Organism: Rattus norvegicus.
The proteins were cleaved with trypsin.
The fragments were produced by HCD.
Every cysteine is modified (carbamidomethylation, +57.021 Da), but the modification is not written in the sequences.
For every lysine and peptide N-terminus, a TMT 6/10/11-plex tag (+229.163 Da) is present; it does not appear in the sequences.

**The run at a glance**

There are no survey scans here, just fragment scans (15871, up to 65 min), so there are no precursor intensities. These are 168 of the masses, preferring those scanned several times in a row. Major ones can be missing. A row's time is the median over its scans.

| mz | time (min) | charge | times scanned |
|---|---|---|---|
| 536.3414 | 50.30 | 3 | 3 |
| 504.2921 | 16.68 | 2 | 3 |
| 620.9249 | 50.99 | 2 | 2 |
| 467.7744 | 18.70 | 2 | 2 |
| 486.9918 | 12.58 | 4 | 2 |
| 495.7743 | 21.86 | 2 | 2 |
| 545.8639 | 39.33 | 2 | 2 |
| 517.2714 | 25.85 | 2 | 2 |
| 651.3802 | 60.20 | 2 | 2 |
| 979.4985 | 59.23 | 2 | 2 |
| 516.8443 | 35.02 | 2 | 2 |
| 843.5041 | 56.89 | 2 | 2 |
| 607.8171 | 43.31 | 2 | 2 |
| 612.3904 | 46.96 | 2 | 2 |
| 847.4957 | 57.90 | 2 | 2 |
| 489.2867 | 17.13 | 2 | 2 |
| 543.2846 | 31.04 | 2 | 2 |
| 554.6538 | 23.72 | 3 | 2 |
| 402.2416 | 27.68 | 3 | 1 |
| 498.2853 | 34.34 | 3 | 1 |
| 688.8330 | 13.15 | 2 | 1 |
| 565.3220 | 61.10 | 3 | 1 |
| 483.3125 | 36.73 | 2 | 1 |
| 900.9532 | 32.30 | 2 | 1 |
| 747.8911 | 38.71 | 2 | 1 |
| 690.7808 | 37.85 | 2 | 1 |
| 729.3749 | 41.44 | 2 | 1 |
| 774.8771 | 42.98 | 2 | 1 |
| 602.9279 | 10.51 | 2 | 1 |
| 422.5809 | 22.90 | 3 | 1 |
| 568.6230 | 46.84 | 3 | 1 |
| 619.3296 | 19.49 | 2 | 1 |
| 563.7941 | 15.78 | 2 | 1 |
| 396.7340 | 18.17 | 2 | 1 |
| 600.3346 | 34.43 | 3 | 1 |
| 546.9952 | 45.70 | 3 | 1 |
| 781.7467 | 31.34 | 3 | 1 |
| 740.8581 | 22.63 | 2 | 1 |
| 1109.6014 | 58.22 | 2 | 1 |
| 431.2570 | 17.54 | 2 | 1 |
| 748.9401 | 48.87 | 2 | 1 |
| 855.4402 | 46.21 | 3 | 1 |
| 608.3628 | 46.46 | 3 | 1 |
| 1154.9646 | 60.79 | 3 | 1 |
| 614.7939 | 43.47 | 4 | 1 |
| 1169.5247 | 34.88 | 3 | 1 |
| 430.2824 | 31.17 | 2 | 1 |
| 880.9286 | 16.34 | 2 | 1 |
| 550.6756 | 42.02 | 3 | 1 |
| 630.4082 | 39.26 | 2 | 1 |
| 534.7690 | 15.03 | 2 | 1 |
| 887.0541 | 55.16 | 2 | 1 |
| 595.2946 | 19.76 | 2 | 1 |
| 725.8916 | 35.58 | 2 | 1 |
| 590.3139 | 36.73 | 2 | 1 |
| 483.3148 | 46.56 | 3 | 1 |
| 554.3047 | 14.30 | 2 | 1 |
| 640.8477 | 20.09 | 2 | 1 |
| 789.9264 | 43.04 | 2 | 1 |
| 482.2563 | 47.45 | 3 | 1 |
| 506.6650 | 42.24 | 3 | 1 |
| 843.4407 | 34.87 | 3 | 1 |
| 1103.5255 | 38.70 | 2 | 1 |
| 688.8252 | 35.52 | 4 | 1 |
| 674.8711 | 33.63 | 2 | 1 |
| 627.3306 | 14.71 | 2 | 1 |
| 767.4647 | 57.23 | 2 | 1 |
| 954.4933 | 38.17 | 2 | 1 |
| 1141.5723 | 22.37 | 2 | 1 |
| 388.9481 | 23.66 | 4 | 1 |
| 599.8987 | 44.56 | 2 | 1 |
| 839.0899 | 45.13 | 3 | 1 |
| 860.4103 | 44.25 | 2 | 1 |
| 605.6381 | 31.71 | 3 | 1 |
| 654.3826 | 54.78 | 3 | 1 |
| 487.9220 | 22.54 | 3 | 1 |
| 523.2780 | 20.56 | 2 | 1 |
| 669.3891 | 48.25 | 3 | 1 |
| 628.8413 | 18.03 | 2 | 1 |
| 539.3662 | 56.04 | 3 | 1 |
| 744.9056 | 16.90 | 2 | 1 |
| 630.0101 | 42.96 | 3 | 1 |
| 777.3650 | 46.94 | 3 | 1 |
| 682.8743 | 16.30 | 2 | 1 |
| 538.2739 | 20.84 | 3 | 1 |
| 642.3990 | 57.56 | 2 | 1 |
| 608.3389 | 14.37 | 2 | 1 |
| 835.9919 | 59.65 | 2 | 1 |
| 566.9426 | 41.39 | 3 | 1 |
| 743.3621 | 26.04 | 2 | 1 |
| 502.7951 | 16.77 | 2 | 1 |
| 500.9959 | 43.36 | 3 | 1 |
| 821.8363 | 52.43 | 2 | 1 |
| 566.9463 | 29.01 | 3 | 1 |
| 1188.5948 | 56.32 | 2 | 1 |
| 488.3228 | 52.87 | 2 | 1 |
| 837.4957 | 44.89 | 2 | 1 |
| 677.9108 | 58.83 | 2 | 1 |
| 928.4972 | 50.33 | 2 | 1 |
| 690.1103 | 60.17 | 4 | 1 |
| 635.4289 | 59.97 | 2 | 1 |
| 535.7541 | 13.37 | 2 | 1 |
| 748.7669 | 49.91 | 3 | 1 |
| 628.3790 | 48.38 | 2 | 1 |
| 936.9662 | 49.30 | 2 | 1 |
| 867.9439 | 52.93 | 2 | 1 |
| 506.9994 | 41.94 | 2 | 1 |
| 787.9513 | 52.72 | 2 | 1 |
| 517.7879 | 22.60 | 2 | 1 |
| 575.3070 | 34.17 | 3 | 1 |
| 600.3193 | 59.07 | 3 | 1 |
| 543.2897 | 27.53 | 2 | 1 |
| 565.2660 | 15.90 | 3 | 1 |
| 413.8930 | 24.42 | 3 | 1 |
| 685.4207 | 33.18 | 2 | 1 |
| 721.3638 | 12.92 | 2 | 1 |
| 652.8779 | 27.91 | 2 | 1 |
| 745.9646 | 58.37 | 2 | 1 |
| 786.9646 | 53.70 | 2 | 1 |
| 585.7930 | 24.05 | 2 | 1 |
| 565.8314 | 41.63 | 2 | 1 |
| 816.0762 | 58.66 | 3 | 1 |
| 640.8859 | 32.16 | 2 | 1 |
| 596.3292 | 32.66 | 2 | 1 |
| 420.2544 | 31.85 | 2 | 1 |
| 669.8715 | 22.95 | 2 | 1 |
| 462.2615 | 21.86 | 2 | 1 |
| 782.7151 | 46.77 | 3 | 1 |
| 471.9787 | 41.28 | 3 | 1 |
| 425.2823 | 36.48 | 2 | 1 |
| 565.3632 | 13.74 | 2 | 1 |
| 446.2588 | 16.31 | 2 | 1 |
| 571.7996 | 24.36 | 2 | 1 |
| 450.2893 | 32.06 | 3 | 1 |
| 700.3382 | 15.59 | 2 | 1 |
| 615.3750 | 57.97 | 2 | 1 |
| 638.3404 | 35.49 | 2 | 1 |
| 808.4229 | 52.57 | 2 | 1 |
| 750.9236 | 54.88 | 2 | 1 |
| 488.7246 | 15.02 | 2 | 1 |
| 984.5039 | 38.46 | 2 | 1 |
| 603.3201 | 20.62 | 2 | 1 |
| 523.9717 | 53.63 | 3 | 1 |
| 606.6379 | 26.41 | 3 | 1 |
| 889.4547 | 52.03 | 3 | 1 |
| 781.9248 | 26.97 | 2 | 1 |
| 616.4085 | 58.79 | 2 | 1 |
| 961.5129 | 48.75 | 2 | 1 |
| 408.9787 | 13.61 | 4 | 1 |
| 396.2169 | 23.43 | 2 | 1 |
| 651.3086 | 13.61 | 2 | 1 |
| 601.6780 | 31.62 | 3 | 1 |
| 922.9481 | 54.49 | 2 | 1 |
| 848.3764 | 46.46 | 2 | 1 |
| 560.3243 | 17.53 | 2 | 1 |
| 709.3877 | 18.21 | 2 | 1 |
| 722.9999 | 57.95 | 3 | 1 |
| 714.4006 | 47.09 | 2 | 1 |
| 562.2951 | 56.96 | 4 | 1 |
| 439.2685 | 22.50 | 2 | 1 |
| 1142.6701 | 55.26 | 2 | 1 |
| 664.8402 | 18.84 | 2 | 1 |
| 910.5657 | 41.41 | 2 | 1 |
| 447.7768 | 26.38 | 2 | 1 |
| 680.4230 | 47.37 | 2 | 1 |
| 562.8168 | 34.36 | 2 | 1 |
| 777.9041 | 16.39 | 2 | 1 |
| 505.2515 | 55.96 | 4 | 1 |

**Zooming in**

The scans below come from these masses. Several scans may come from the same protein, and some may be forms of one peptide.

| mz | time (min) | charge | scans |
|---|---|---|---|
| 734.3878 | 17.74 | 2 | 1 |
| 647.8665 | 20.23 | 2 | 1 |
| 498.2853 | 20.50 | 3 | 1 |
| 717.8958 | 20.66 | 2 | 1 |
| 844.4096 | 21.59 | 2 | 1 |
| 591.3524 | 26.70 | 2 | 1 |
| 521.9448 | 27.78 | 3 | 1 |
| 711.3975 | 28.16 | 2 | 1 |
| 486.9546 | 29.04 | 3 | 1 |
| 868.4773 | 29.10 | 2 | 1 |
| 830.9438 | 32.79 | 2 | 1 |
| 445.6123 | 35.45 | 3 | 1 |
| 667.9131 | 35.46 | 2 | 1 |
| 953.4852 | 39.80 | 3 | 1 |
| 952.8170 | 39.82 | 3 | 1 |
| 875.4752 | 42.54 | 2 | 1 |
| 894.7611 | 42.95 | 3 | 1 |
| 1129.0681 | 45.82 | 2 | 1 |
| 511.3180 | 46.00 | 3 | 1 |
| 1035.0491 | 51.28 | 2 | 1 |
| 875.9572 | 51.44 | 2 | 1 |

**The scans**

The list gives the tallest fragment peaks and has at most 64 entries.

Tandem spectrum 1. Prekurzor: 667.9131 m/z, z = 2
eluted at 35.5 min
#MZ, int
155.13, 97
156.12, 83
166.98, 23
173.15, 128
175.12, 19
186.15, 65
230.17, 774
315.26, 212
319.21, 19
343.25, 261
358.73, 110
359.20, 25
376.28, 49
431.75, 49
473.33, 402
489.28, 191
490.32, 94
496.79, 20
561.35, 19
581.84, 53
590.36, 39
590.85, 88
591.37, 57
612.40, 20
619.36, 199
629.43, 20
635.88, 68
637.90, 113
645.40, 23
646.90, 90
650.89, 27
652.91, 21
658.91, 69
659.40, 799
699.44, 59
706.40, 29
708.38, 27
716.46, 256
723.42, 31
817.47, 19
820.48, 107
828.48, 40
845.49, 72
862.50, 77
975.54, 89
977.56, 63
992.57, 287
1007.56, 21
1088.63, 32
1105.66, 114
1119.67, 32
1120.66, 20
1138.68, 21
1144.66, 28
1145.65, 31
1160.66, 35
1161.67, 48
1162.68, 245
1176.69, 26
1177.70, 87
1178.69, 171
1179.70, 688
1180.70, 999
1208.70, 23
Peptide candidates: {"IFESRPK": "confident"}
Peak identities:
659.40,parent-NH3 2+
230.17,cleaved tag
473.33,y2
992.57,y6
343.25,b1
716.46,y4
315.26,a1
619.36,b3
358.73,y4 2+
490.32,b2
975.54,y6-NH3
862.50,b5
658.91,parent-H2O 2+
699.44,y4-NH3
591.37,a3
376.28,y1
431.75,b5 2+
828.48,y5-NH3
706.40,b4
612.40,y3-NH3
496.79,y6 2+
629.43,y3

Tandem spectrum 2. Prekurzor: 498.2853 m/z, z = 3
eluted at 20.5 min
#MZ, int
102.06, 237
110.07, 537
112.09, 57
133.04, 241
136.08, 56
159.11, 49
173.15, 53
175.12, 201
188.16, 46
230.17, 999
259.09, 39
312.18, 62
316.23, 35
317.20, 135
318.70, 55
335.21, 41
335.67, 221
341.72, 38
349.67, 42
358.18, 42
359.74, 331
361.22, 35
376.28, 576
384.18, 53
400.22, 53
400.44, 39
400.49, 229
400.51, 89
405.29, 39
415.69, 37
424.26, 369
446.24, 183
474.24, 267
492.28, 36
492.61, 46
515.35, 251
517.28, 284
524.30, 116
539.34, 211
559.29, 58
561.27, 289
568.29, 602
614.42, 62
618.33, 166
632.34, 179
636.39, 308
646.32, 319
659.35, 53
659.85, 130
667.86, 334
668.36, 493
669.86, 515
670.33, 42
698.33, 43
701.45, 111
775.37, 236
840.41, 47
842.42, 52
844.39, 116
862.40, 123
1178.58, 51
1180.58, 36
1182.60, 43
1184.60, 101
Peptide candidates: {"SEAEESVRK": "confident"}
Peak identities:
230.17,cleaved tag
376.28,y1
424.26,y5 2+
359.74,y4 2+
646.32,b4
517.28,b3
515.35,y2-NH3
102.06,E immonium
775.37,b5
446.24,b2
618.33,a4
317.20,b1
862.40,b6
524.30,y7 2+
844.39,b6-H2O
701.45,y4-NH3
614.42,y3-NH3
559.29,b8 2+
112.09,R-NH3 immonium
492.61,parent-H2O 3+ M+1
492.28,parent-H2O 3+
316.23,y3 2+

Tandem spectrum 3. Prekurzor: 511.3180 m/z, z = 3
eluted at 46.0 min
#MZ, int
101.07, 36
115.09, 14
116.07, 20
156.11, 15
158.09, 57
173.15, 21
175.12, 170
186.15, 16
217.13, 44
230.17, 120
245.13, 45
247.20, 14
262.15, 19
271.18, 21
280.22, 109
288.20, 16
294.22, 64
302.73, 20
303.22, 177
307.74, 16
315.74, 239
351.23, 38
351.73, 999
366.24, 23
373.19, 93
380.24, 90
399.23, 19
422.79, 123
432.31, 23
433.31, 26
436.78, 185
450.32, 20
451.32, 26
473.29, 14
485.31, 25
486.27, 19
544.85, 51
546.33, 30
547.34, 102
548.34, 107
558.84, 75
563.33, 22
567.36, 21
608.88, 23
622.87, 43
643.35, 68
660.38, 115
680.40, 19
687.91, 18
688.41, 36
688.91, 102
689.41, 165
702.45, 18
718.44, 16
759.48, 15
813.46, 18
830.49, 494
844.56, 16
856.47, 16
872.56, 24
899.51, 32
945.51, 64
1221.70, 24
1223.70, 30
Peptide candidates: {"KN[Deamidated]GIPFQLR": "confident"}
Peak identities:
351.73,b2 2+
830.49,y7
436.78,b4 2+
175.12,y1
230.17,cleaved tag
660.38,y5
373.19,int(PFQ)
380.24,b3 2+
558.84,b6 2+
643.35,y5-NH3
945.51,y8
294.22,b1 2+
158.09,y1-NH3
245.13,int(PF)
217.13,int(PF-CO)
622.87,b7 2+
101.07,Q immonium
485.31,b5 2+
872.56,b4
563.33,y4
271.18,y2-NH3
399.23,y3-NH3
486.27,int(IPFQ)
702.45,b2
813.46,y7-NH3
288.20,y2
844.56,a4
759.48,b3

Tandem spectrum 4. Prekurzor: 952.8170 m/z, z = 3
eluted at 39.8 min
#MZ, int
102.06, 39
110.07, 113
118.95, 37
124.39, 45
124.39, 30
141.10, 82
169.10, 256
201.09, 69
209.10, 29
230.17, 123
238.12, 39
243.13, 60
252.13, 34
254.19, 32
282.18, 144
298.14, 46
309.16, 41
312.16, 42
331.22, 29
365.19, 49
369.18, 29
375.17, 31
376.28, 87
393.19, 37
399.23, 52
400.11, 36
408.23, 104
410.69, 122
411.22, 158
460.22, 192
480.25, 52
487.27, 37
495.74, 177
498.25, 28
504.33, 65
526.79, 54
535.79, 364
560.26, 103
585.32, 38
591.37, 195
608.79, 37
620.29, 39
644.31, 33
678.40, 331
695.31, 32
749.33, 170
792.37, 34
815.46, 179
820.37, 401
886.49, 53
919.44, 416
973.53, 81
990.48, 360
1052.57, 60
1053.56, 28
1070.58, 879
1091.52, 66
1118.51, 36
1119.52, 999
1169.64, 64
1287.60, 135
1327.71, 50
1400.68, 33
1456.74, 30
Peptide candidates: {"TCEEAVAEPALESAVPSAHSSQK": "confident"}
Peak identities:
1119.52,b8
1070.58,y8
919.44,b6
820.37,b5
535.79,y8 2+
990.48,b7
678.40,y4
169.10,int(PA)
591.37,y3
815.46,y5
749.33,b4
411.22,int(EPAL)
282.18,int(PAL)
1287.60,b10
230.17,cleaved tag
110.07,H immonium
408.23,y5 2+
376.28,y1
141.10,int(PA-CO)
973.53,y7
201.09,int(EA)
1091.52,a8
504.33,y2
1169.64,y9
1052.57,y8-H2O
243.13,int(LE)
526.79,y8-H2O 2+
886.49,y6
399.23,y5-H2O 2+
1327.71,y11
298.14,int(AEP)
102.06,E immonium
620.29,b3
585.32,y9 2+
393.19,int(PSAH)
487.27,y7 2+
792.37,a5
331.22,b1
209.10,int(AH)
369.18,int(AEPA)
1053.56,y8-NH3
498.25,int(PALES)

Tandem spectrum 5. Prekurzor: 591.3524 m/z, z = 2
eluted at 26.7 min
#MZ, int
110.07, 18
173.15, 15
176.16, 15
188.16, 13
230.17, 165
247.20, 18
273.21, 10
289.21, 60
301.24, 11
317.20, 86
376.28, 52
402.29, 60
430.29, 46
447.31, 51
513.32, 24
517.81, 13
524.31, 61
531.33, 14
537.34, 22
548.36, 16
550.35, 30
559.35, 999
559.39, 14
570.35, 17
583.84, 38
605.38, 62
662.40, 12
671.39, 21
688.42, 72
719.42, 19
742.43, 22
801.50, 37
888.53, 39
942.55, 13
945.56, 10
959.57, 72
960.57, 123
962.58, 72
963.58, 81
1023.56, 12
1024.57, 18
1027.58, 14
Peptide candidates: {"SLM[Oxidation]GTAK": "confident"}
Peak identities:
559.35,parent-CH4SO 2+
230.17,cleaved tag
317.20,b1
688.42,y5-CH4SO
605.38,y4
402.29,a2
289.21,a1
376.28,y1
447.31,y2
430.29,b2
801.50,y6-CH4SO
513.32,b3-CH4SO
742.43,b6-CH4SO
671.39,b5-CH4SO
570.35,b4-CH4SO
548.36,y3
531.33,y3-NH3

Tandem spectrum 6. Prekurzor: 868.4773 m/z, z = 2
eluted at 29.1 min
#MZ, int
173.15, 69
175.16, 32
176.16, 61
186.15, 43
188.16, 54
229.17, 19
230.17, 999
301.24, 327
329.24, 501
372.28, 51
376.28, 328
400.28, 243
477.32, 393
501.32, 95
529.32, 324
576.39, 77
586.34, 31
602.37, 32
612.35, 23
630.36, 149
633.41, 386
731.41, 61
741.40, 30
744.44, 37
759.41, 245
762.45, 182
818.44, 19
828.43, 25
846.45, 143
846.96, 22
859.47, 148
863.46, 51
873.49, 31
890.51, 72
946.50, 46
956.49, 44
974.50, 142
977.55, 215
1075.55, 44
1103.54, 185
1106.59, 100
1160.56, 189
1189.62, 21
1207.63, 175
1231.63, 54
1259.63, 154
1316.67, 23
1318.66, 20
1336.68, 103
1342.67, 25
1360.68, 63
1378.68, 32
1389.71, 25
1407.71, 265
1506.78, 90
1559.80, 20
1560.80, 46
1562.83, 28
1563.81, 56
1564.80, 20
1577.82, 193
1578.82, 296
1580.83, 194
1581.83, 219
Peptide candidates: {"VAETESQEGVTK": "confident"}
Peak identities:
230.17,cleaved tag
329.24,b1
477.32,y2
633.41,y4
376.28,y1
301.24,a1
529.32,b3
1407.71,y11
759.41,b5
400.28,b2
977.55,y7
1160.56,b9
1103.54,b8
762.45,y5
1207.63,y9
1259.63,b10
630.36,b4
859.47,parent-H2O 2+
846.45,b6
974.50,b7
1336.68,y10
1106.59,y8
501.32,a3
576.39,y3
890.51,y6
1360.68,b11
731.41,a5
1231.63,a10
372.28,a2
946.50,a7
956.49,b7-H2O
1075.55,a8
744.44,y5-H2O
602.37,a4
873.49,y6-NH3
741.40,b5-H2O
1342.67,b11-H2O
828.43,b6-H2O
1389.71,y11-H2O
612.35,b4-H2O
1189.62,y9-H2O
1318.66,y10-H2O
818.44,a6

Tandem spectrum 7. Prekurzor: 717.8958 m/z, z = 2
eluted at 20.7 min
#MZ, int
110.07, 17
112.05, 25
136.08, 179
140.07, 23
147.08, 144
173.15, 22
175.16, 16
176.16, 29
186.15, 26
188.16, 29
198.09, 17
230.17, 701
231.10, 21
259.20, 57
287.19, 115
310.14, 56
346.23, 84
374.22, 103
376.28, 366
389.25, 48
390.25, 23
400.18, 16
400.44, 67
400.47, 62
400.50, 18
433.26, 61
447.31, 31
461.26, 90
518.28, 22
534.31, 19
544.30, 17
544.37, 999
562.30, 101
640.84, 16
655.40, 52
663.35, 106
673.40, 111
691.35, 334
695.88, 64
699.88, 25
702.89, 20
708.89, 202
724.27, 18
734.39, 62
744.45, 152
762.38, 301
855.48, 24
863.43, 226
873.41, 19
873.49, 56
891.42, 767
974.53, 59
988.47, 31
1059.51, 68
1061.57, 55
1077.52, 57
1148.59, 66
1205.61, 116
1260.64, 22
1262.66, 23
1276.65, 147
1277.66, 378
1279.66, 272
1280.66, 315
Peptide candidates: {"GSSTEAEPAK": "confident"}
Peak identities:
544.37,y3
891.42,b7
230.17,cleaved tag
376.28,y1
691.35,b5
762.38,b6
863.43,a7
708.89,parent-H2O 2+
744.45,y5
287.19,b1
673.40,y4
663.35,a5
374.22,b2
562.30,b4
461.26,b3
346.23,a2
1059.51,b9
1148.59,y9
734.39,a6
433.26,a3
974.53,y7
259.20,a1
873.49,y6
1061.57,y8
655.40,y4-H2O
988.47,b8
447.31,y2
855.48,y6-H2O
231.10,int(TE)
534.31,a4
873.41,b7-H2O

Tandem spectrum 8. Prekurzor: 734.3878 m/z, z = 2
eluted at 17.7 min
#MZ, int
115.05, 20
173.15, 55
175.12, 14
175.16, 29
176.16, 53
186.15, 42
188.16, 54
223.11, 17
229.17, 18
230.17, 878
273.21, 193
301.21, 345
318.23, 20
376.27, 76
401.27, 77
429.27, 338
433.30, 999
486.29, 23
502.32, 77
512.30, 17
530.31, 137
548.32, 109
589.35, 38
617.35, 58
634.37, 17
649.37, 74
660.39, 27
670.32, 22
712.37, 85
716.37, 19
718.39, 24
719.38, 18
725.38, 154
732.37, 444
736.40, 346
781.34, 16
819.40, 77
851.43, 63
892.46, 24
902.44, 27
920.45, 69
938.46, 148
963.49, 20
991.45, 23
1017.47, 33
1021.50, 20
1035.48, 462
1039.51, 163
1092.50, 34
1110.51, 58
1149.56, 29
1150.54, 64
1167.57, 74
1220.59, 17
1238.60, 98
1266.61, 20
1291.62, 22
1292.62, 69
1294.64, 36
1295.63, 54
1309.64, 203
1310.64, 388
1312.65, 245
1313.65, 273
Peptide candidates: {"AQTSDSTDGK": "confident"}
Peak identities:
433.30,y2
230.17,cleaved tag
1035.48,b8
732.37,b5
736.40,y5
301.21,b1
429.27,b2
273.21,a1
1039.51,y8
725.38,parent-H2O 2+
938.46,y7
530.31,b3
548.32,y3
819.40,b6
401.27,a2
502.32,a3
376.27,y1
1167.57,y9
649.37,y4
920.45,b7
1150.54,y9-NH3
851.43,y6
617.35,b4
589.35,a4
1092.50,b9
1017.47,b8-H2O
1149.56,y9-H2O
902.44,b7-H2O
718.39,y5-H2O
892.46,a7
1021.50,y8-H2O
719.38,y5-NH3
512.30,b3-H2O

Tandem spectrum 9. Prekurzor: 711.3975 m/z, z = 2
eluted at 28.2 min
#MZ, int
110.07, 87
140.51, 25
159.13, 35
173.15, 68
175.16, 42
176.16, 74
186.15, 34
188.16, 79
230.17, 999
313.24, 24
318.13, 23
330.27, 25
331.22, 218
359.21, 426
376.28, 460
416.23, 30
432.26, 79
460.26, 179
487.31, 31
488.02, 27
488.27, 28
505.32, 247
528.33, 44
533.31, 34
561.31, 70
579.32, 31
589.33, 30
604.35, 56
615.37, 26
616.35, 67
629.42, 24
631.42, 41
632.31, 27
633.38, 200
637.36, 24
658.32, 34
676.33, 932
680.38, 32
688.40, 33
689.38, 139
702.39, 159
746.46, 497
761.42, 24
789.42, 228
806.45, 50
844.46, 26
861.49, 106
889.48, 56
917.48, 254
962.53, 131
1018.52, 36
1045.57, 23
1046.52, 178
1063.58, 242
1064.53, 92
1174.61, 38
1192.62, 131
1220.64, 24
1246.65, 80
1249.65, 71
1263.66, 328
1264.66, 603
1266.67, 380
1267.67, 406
Peptide candidates: {"ETTDLQEK": "confident"}
Peak identities:
230.17,cleaved tag
676.33,b4
746.46,y4
376.28,y1
359.21,b1
917.48,b6
505.32,y2
1063.58,y7
789.42,b5
331.22,a1
633.38,y3
460.26,b2
1046.52,b7
702.39,parent-H2O 2+
962.53,y6
861.49,y5
432.26,a2
561.31,b3
616.35,y3-NH3
889.48,a6
1018.52,a7
658.32,b4-H2O
533.31,a3
487.31,y2-H2O
615.37,y3-H2O
844.46,y5-NH3
761.42,a5
318.13,int(TTD)
1045.57,y7-H2O

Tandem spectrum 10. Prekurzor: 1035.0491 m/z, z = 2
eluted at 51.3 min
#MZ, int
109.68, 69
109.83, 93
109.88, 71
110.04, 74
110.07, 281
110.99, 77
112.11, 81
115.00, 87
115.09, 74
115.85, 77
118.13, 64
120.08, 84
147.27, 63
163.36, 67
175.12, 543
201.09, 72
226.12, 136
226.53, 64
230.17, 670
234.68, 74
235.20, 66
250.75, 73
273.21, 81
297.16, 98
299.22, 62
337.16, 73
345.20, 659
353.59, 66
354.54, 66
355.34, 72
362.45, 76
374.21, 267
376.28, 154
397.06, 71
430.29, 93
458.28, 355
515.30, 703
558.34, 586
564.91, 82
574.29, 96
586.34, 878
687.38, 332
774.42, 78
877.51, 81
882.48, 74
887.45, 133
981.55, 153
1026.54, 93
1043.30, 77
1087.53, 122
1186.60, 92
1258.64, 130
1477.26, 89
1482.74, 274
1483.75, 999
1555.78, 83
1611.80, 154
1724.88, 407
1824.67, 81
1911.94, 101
Peptide candidates: {"DLGAPQAVAEAELAEAQR with an M+1 precursor": "confident"}
Peak identities:
586.34,b4
515.30,b3
230.17,cleaved tag
345.20,b1
558.34,a4
175.12,y1
458.28,b2
687.38,y6
1482.74,y14
374.21,y3
981.55,b8
226.12,int(PQ)
887.45,y8
1087.53,y10
297.16,int(APQ)
574.29,y5
430.29,a2
1186.60,y11
882.48,b7
201.09,int(AE)

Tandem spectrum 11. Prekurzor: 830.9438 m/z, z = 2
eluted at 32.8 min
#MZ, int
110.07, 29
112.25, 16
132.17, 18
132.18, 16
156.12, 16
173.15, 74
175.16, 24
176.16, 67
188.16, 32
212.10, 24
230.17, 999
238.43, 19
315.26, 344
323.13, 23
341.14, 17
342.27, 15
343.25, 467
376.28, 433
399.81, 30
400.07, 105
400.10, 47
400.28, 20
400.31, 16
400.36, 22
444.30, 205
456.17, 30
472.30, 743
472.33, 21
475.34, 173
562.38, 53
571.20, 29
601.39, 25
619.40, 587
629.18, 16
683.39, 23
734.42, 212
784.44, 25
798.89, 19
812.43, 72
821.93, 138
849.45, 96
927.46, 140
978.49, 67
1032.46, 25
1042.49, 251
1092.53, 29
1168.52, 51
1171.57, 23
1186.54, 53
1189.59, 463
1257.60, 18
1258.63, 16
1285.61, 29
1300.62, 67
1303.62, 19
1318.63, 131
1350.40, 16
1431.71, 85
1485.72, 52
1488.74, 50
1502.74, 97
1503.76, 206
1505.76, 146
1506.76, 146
Peptide candidates: {"IEPNEDDGSVK": "confident"}
Peak identities:
230.17,cleaved tag
472.30,b2
619.40,y4
343.25,b1
1189.59,y9
376.28,y1
315.26,a1
1042.49,b7
734.42,y5
444.30,a2
475.34,y2
927.46,b6
821.93,parent-H2O 2+
1318.63,y10
849.45,y6
812.43,b5
978.49,y7
1300.62,y10-H2O
1186.54,b9
562.38,y3
1168.52,b9-H2O
456.17,int(PNED)
571.20,int(PNEDD)
1092.53,y8
1285.61,b10
601.39,y4-H2O
784.44,a5
212.10,int(PN)
1171.57,y9-H2O
683.39,b4
323.13,int(EPN-H2O)
341.14,int(EPN)

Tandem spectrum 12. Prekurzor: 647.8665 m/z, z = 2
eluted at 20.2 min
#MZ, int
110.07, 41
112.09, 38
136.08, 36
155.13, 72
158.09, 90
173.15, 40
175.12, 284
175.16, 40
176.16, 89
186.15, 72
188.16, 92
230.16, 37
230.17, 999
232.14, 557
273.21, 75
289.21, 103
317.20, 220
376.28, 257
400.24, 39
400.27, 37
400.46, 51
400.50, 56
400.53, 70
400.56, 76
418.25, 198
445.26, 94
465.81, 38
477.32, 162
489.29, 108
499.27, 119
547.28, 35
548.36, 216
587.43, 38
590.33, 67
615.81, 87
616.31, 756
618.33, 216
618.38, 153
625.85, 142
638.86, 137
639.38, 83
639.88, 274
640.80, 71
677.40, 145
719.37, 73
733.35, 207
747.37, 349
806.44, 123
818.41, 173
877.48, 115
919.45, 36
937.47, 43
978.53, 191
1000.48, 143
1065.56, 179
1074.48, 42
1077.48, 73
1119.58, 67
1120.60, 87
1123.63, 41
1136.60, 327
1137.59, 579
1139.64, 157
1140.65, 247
Peptide candidates: {"STAEEATK": "confident"}
Peak identities:
230.17,cleaved tag
747.37,b5
376.28,y1
317.20,b1
548.36,y3
618.33,b4
418.25,b2
978.53,y7
818.41,b6
477.32,y2
677.40,y4
638.86,parent-H2O 2+
806.44,y5
877.48,y6
489.29,b3
289.21,a1
719.37,a5
590.33,a4
400.24,b2-H2O
919.45,b7

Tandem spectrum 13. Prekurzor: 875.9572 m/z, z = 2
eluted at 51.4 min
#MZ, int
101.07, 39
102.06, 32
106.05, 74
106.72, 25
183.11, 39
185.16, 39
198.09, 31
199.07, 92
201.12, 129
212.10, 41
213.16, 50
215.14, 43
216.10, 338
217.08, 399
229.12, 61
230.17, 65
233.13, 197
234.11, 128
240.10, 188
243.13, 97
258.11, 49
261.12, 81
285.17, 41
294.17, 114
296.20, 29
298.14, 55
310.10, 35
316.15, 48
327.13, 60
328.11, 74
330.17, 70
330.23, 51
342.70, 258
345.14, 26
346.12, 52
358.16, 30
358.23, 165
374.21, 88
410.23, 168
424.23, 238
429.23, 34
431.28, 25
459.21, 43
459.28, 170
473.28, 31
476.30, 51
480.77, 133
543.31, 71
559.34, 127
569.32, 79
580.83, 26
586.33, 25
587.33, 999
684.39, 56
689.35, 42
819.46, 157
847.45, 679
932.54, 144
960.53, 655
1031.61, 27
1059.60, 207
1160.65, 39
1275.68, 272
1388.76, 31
Peptide candidates: {"QTQPYLVTDLEQS": "confident"}
Peak identities:
587.33,b3
847.45,b5
960.53,b6
217.08,y2-NH3
216.10,y2-H2O
1275.68,b9
1059.60,b7
233.13,int(PY-CO)
240.10,int(EQ-H2O)
459.28,b2
358.23,b1
819.46,a5
932.54,a6
201.12,int(VT)
234.11,y2
559.34,a3
243.13,int(LE)
374.21,int(PYL)
261.12,int(PY)
569.32,b3-H2O
106.05,y1
330.17,int(TDL)
230.17,cleaved tag
229.12,int(DL)
684.39,b4
298.14,int(VTD-H2O)
346.12,y3-NH3
330.23,a1
213.16,int(LV)
258.11,int(EQ)
316.15,int(VTD)
215.14,int(LE-CO)
459.21,y4-NH3
689.35,int(PYLVTD)
1160.65,b8
185.16,int(LV-CO)
183.11,int(VT-H2O)
101.07,Q immonium
429.23,int(LVTD)
102.06,E immonium
473.28,int(PYLV)
1388.76,b10
358.16,int(DLE)
1031.61,a7
345.14,y3-H2O
431.28,a2

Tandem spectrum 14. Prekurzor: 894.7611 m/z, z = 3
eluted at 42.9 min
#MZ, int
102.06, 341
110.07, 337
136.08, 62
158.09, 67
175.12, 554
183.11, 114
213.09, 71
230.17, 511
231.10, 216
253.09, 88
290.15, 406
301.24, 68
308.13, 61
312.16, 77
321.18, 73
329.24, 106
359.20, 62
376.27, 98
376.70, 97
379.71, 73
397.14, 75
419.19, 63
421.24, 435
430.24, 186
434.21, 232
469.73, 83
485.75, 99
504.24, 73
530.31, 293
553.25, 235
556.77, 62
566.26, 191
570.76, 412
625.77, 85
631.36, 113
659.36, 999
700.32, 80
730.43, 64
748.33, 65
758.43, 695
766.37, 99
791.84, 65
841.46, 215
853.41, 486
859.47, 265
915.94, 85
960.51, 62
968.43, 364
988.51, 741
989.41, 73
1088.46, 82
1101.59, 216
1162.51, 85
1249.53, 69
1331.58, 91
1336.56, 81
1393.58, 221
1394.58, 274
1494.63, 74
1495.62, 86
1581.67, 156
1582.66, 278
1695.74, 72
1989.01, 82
Peptide candidates: {"VGGSEVTELSTGSSGHDSSLFEDR": "confident"}
Peak identities:
659.36,b5
988.51,b8
758.43,b6
175.12,y1
230.17,cleaved tag
853.41,y7
290.15,y2
968.43,y8
102.06,E immonium
110.07,H immonium
530.31,b4
1394.58,y13 M+1
859.47,b7
553.25,y9 2+
1393.58,y13
1101.59,b9
231.10,int(TE)
841.46,b7-H2O
566.26,y4
1581.67,y15
631.36,a5
329.24,b1
766.37,y6
253.09,int(HD)
1495.62,y14 M+1
1162.51,y10
1088.46,y9-NH3
1336.56,y12
397.14,int(SGHD)
1494.63,y14
213.09,int(TE-H2O)
1249.53,y11
301.24,a1
158.09,y1-NH3
730.43,a6
419.19,y3
960.51,a8

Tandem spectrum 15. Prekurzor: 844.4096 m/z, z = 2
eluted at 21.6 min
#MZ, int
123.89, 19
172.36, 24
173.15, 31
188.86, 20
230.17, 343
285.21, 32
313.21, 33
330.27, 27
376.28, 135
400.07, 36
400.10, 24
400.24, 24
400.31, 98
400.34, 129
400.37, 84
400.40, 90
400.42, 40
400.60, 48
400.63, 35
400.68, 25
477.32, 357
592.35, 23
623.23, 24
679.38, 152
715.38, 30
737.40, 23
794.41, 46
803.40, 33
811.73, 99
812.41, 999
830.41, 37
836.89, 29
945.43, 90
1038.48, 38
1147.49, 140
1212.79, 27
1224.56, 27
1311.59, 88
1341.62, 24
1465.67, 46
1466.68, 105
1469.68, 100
Peptide candidates: {"M[Oxidation]SSVEDDSDTK": "confident"}
Peak identities:
812.41,parent-CH4SO 2+
477.32,y2
230.17,cleaved tag
679.38,y4
1147.49,b9-CH4SO
376.28,y1
945.43,b7-CH4SO
794.41,y5
1038.48,y7
830.41,b6-CH4SO
715.38,b5-CH4SO
1224.56,y9
400.24,b2-CH4SO
592.35,y3

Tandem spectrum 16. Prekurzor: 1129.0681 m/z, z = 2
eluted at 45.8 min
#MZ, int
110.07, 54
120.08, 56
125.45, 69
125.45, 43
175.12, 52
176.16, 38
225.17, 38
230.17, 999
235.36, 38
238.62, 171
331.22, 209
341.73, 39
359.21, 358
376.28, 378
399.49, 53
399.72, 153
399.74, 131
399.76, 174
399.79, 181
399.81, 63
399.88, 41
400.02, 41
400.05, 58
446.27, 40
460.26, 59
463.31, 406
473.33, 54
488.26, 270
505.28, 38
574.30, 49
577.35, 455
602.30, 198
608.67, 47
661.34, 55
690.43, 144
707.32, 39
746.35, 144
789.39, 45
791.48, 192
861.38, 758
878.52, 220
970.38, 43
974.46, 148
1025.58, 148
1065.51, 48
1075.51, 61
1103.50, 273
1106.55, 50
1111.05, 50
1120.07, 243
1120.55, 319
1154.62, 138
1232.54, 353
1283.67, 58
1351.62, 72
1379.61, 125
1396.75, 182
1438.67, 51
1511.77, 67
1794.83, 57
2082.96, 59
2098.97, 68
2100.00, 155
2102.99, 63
Peptide candidates: {"EENSGDLEEFSTLNSK": "confident"}
Peak identities:
230.17,cleaved tag
861.38,b6
577.35,y3
463.31,y2
376.28,y1
359.21,b1
1232.54,b9
1120.55,parent-NH3 2+
1103.50,b8
488.26,b2
1120.07,parent-H2O 2+
878.52,y6
331.22,a1
602.30,b3
791.48,y5
1396.75,y10
974.46,b7
1025.58,y7
746.35,b5
690.43,y4
1154.62,y8
1379.61,b10
1351.62,a10
1511.77,y11
1075.51,a8
460.26,a2
1283.67,y9
1794.83,b14
120.08,F immonium
574.30,a3

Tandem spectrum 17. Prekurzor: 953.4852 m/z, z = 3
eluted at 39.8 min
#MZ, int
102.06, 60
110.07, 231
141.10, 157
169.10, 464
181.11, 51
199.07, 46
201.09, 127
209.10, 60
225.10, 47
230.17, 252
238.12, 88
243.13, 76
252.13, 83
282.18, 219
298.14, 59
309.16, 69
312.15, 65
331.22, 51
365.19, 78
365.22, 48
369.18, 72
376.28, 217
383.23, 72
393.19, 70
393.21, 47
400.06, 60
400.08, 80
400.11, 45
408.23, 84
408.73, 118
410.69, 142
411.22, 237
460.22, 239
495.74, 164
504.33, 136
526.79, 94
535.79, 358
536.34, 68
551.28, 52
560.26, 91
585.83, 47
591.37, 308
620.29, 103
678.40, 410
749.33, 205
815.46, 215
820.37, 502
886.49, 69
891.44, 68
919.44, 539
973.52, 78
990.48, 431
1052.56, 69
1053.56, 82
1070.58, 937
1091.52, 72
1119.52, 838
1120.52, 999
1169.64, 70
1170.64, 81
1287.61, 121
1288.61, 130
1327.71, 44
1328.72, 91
Peptide candidates: {"TCEEAVAEPALESAVPSAHSSQK with an M+2 precursor": "confident"}
Peak identities:
1120.52,b8 M+1
1070.58,y8
1119.52,b8
919.44,b6
820.37,b5
169.10,int(PA)
990.48,b7
678.40,y4
535.79,y8 2+
591.37,y3
230.17,cleaved tag
411.22,int(EPAL)
110.07,H immonium
282.18,int(PAL)
376.28,y1
815.46,y5
749.33,b4
141.10,int(PA-CO)
504.33,y2
1288.61,b10 M+1
201.09,int(EA)
1287.61,b10
408.73,y5 2+ M+1
620.29,b3
526.79,y8-H2O 2+
1328.72,y11 M+1
408.23,y5 2+
1053.56,y8-NH3
1170.64,y9 M+1
973.52,y7
243.13,int(LE)
369.18,int(AEPA)
1091.52,a8
1169.64,y9
393.19,int(PSAH)
886.49,y6
1052.56,y8-H2O
891.44,a6
209.10,int(AH)
102.06,E immonium
298.14,int(AEP)
331.22,b1
181.11,int(AH-CO)
225.10,int(HS)
1327.71,y11

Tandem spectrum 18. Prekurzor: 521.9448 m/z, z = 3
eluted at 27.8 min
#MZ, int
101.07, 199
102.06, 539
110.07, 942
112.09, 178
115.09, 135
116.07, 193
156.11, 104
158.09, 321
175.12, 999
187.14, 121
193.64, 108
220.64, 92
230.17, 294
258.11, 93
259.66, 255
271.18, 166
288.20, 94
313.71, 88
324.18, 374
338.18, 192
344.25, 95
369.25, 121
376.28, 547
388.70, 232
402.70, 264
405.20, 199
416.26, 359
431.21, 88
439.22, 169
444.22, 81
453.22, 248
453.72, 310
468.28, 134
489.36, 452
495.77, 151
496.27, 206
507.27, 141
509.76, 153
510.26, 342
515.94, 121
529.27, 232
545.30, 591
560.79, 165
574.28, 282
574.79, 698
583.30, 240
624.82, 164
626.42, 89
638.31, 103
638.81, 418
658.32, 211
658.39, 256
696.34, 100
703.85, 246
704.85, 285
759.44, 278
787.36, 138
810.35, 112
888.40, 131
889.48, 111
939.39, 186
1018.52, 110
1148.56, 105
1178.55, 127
Peptide candidates: unknown
Some peaks fit a peptide that may have been co-isolated: RCEETIEQLR, charge 3, m/z 521.61; its peaks: y1 175.12, y2 288.20, y3 416.26, y4 545.30, y5 658.39, y6 759.44, b6 1018.52

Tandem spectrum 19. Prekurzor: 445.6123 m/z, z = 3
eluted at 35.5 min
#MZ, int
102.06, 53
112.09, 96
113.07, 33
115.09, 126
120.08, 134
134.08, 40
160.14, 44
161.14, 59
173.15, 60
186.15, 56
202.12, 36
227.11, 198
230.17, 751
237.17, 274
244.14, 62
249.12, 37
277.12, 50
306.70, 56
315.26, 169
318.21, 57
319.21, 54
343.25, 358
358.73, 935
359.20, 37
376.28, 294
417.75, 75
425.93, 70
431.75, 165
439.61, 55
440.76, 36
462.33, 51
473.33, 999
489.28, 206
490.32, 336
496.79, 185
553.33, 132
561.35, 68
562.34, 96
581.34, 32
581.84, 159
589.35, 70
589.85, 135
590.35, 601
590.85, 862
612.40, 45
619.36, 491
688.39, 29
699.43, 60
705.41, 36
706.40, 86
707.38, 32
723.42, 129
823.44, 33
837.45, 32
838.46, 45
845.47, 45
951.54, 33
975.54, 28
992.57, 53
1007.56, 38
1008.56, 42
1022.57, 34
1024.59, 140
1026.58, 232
The same neutral mass as scan 1, in a different charge state and at about the same time. Recurring here: scan 1's b3, b4, b5 2+, y1, y2, y4 2+, y6 and y6 2+.
Peptide candidates: {"IFESRPK": "confident"}
Peak identities:
473.33,y2
358.73,y4 2+
230.17,cleaved tag
619.36,b3
343.25,b1
490.32,b2
376.28,y1
237.17,y2 2+
496.79,y6 2+
315.26,a1
431.75,b5 2+
120.08,F immonium
112.09,R-NH3 immonium
706.40,b4
244.14,int(SR)
699.43,y4-NH3
306.70,y3-NH3 2+
439.61,parent-H2O 3+
102.06,E immonium
992.57,y6
462.33,a2
277.12,int(FE)
612.40,y3-NH3
845.47,b5-NH3
249.12,int(FE-CO)
688.39,b4-H2O
975.54,y6-NH3

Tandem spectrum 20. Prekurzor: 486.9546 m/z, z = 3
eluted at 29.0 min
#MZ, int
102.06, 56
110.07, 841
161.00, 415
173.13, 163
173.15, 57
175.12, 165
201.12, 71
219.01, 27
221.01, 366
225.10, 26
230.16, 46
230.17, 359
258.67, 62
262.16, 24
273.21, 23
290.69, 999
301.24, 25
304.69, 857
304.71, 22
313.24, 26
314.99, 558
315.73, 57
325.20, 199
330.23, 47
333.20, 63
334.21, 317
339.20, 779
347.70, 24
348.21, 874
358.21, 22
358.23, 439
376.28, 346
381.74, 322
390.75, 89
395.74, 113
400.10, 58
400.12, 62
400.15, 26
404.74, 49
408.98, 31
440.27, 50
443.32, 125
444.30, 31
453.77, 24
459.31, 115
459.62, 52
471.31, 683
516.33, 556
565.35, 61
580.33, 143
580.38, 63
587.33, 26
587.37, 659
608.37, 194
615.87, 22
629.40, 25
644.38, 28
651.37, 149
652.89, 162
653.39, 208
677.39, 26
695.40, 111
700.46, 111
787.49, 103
Peptide candidates: {"QLHSLAGM[Oxidation]K": "confident"}
Peak identities:
348.21,b4 2+
304.69,b3 2+
110.07,H immonium
339.20,b4-H2O 2+
471.31,b2
587.37,y4-CH4SO
516.33,y3-CH4SO
358.23,b1
230.17,cleaved tag
376.28,y1
608.37,b3
173.13,int(SL-CO)
651.37,y4
580.33,y3
443.32,a2
459.31,y2-CH4SO
395.74,b5-H2O 2+
695.40,b4
700.46,y5-CH4SO
787.49,y6-CH4SO
201.12,int(SL)
580.38,a3
440.27,b6 2+
404.74,b5 2+
330.23,a1
230.16,y2-CH4SO 2+
677.39,b4-H2O
225.10,int(HS)
262.16,y2 2+

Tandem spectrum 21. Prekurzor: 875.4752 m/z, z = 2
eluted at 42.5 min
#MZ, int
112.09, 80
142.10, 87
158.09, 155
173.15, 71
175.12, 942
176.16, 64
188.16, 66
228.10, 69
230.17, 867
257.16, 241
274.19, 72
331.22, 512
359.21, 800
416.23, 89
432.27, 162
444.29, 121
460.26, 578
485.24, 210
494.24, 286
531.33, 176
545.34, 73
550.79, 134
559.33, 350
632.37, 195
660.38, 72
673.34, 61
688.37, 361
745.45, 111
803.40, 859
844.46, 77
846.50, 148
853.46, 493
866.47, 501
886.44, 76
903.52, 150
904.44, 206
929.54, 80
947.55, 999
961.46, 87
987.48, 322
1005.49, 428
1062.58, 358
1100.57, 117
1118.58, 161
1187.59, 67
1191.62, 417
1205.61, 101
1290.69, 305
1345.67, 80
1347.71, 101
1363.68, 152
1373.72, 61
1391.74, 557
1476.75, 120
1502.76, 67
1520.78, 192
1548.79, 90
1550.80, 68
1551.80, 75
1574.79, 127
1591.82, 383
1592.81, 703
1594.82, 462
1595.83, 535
Peptide candidates: {"ETVEDTTISTGLVR": "confident"}
Peak identities:
947.55,y9
175.12,y1
230.17,cleaved tag
803.40,b5
359.21,b1
460.26,b2
1391.74,y13
331.22,a1
866.47,parent-H2O 2+
1005.49,b7
1191.62,y11
688.37,b4
1062.58,y10
559.33,b3
987.48,b7-H2O
1290.69,y12
257.16,y2-NH3
904.44,b6
632.37,y6
531.33,a3
432.27,a2
1118.58,b8
158.09,y1-NH3
1363.68,b11
846.50,y8
444.29,y4
1476.75,b12
1100.57,b8-H2O
745.45,y7
1205.61,b9
1345.67,b11-H2O
112.09,R-NH3 immonium
929.54,y9-H2O
886.44,b6-H2O
545.34,y5
274.19,y2
660.38,a4
1187.59,b9-H2O
1373.72,y13-H2O

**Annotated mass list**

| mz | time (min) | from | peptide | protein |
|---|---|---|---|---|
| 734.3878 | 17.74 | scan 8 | AQTSDSTDGK | Bod1l1 |
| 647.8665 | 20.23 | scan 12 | STAEEATK | Safb |
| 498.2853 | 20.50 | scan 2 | SEAEESVRK | Bod1l1 |
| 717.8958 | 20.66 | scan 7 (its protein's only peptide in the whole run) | GSSTEAEPAK | Jpt2 (rests on one peptide) |
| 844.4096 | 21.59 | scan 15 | M[Oxidation]SSVEDDSDTK | Safb |
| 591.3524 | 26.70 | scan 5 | SLM[Oxidation]GTAK | Bod1l1 |
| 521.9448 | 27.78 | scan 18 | not assigned | - |
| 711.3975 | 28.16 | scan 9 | ETTDLQEK | Bod1l1 |
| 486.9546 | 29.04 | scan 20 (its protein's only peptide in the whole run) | QLHSLAGM[Oxidation]K | Zfp512 (rests on one peptide) |
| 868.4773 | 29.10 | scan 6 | VAETESQEGVTK | Bod1l1 |
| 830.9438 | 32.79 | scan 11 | IEPNEDDGSVK | Bod1l1 |
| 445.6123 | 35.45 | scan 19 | IFESRPK | Gstt3 |
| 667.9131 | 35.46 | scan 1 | IFESRPK | Gstt3 |
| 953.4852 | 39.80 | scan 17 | TCEEAVAEPALESAVPSAHSSQK with an M+2 precursor | Bod1l1 |
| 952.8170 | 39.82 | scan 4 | TCEEAVAEPALESAVPSAHSSQK | Bod1l1 |
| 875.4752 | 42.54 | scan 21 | ETVEDTTISTGLVR | Bod1l1 |
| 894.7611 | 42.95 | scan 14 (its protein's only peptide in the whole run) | VGGSEVTELSTGSSGHDSSLFEDR | Brd7 (rests on one peptide) |
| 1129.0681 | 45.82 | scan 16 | EENSGDLEEFSTLNSK | Bod1l1 |
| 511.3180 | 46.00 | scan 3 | KN[Deamidated]GIPFQLR | Gstt3 |
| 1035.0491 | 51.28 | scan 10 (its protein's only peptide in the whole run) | DLGAPQAVAEAELAEAQR with an M+1 precursor | Lama5 (rests on one peptide) |
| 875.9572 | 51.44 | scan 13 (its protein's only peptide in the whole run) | QTQPYLVTDLEQS | Pycard (rests on one peptide) |

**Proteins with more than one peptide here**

- Scans 1, 3 and 19: 2 peptides of glutathione transferase (Gstt3, A0A8I6GKZ0). These scans cover residues 80-88 and 241-247 of its 298 residues.
- Scans 2, 4, 5, 6, 8, 9, 11, 16, 17 and 21: 9 peptides of Biorientation of chromosomes in cell division 1-like 1 (Bod1l1, M0RC54). These scans cover residues 451-460, 761-769, 917-928, 958-980, 1402-1408, 1975-1988, 2755-2770, 2793-2803 and 2864-2871 of its 3039 residues.
- Scans 12 and 15: 2 peptides of Scaffold attachment factor B1 (Safb, O88453). These scans cover residues 404-414 and 477-484 of its 931 residues.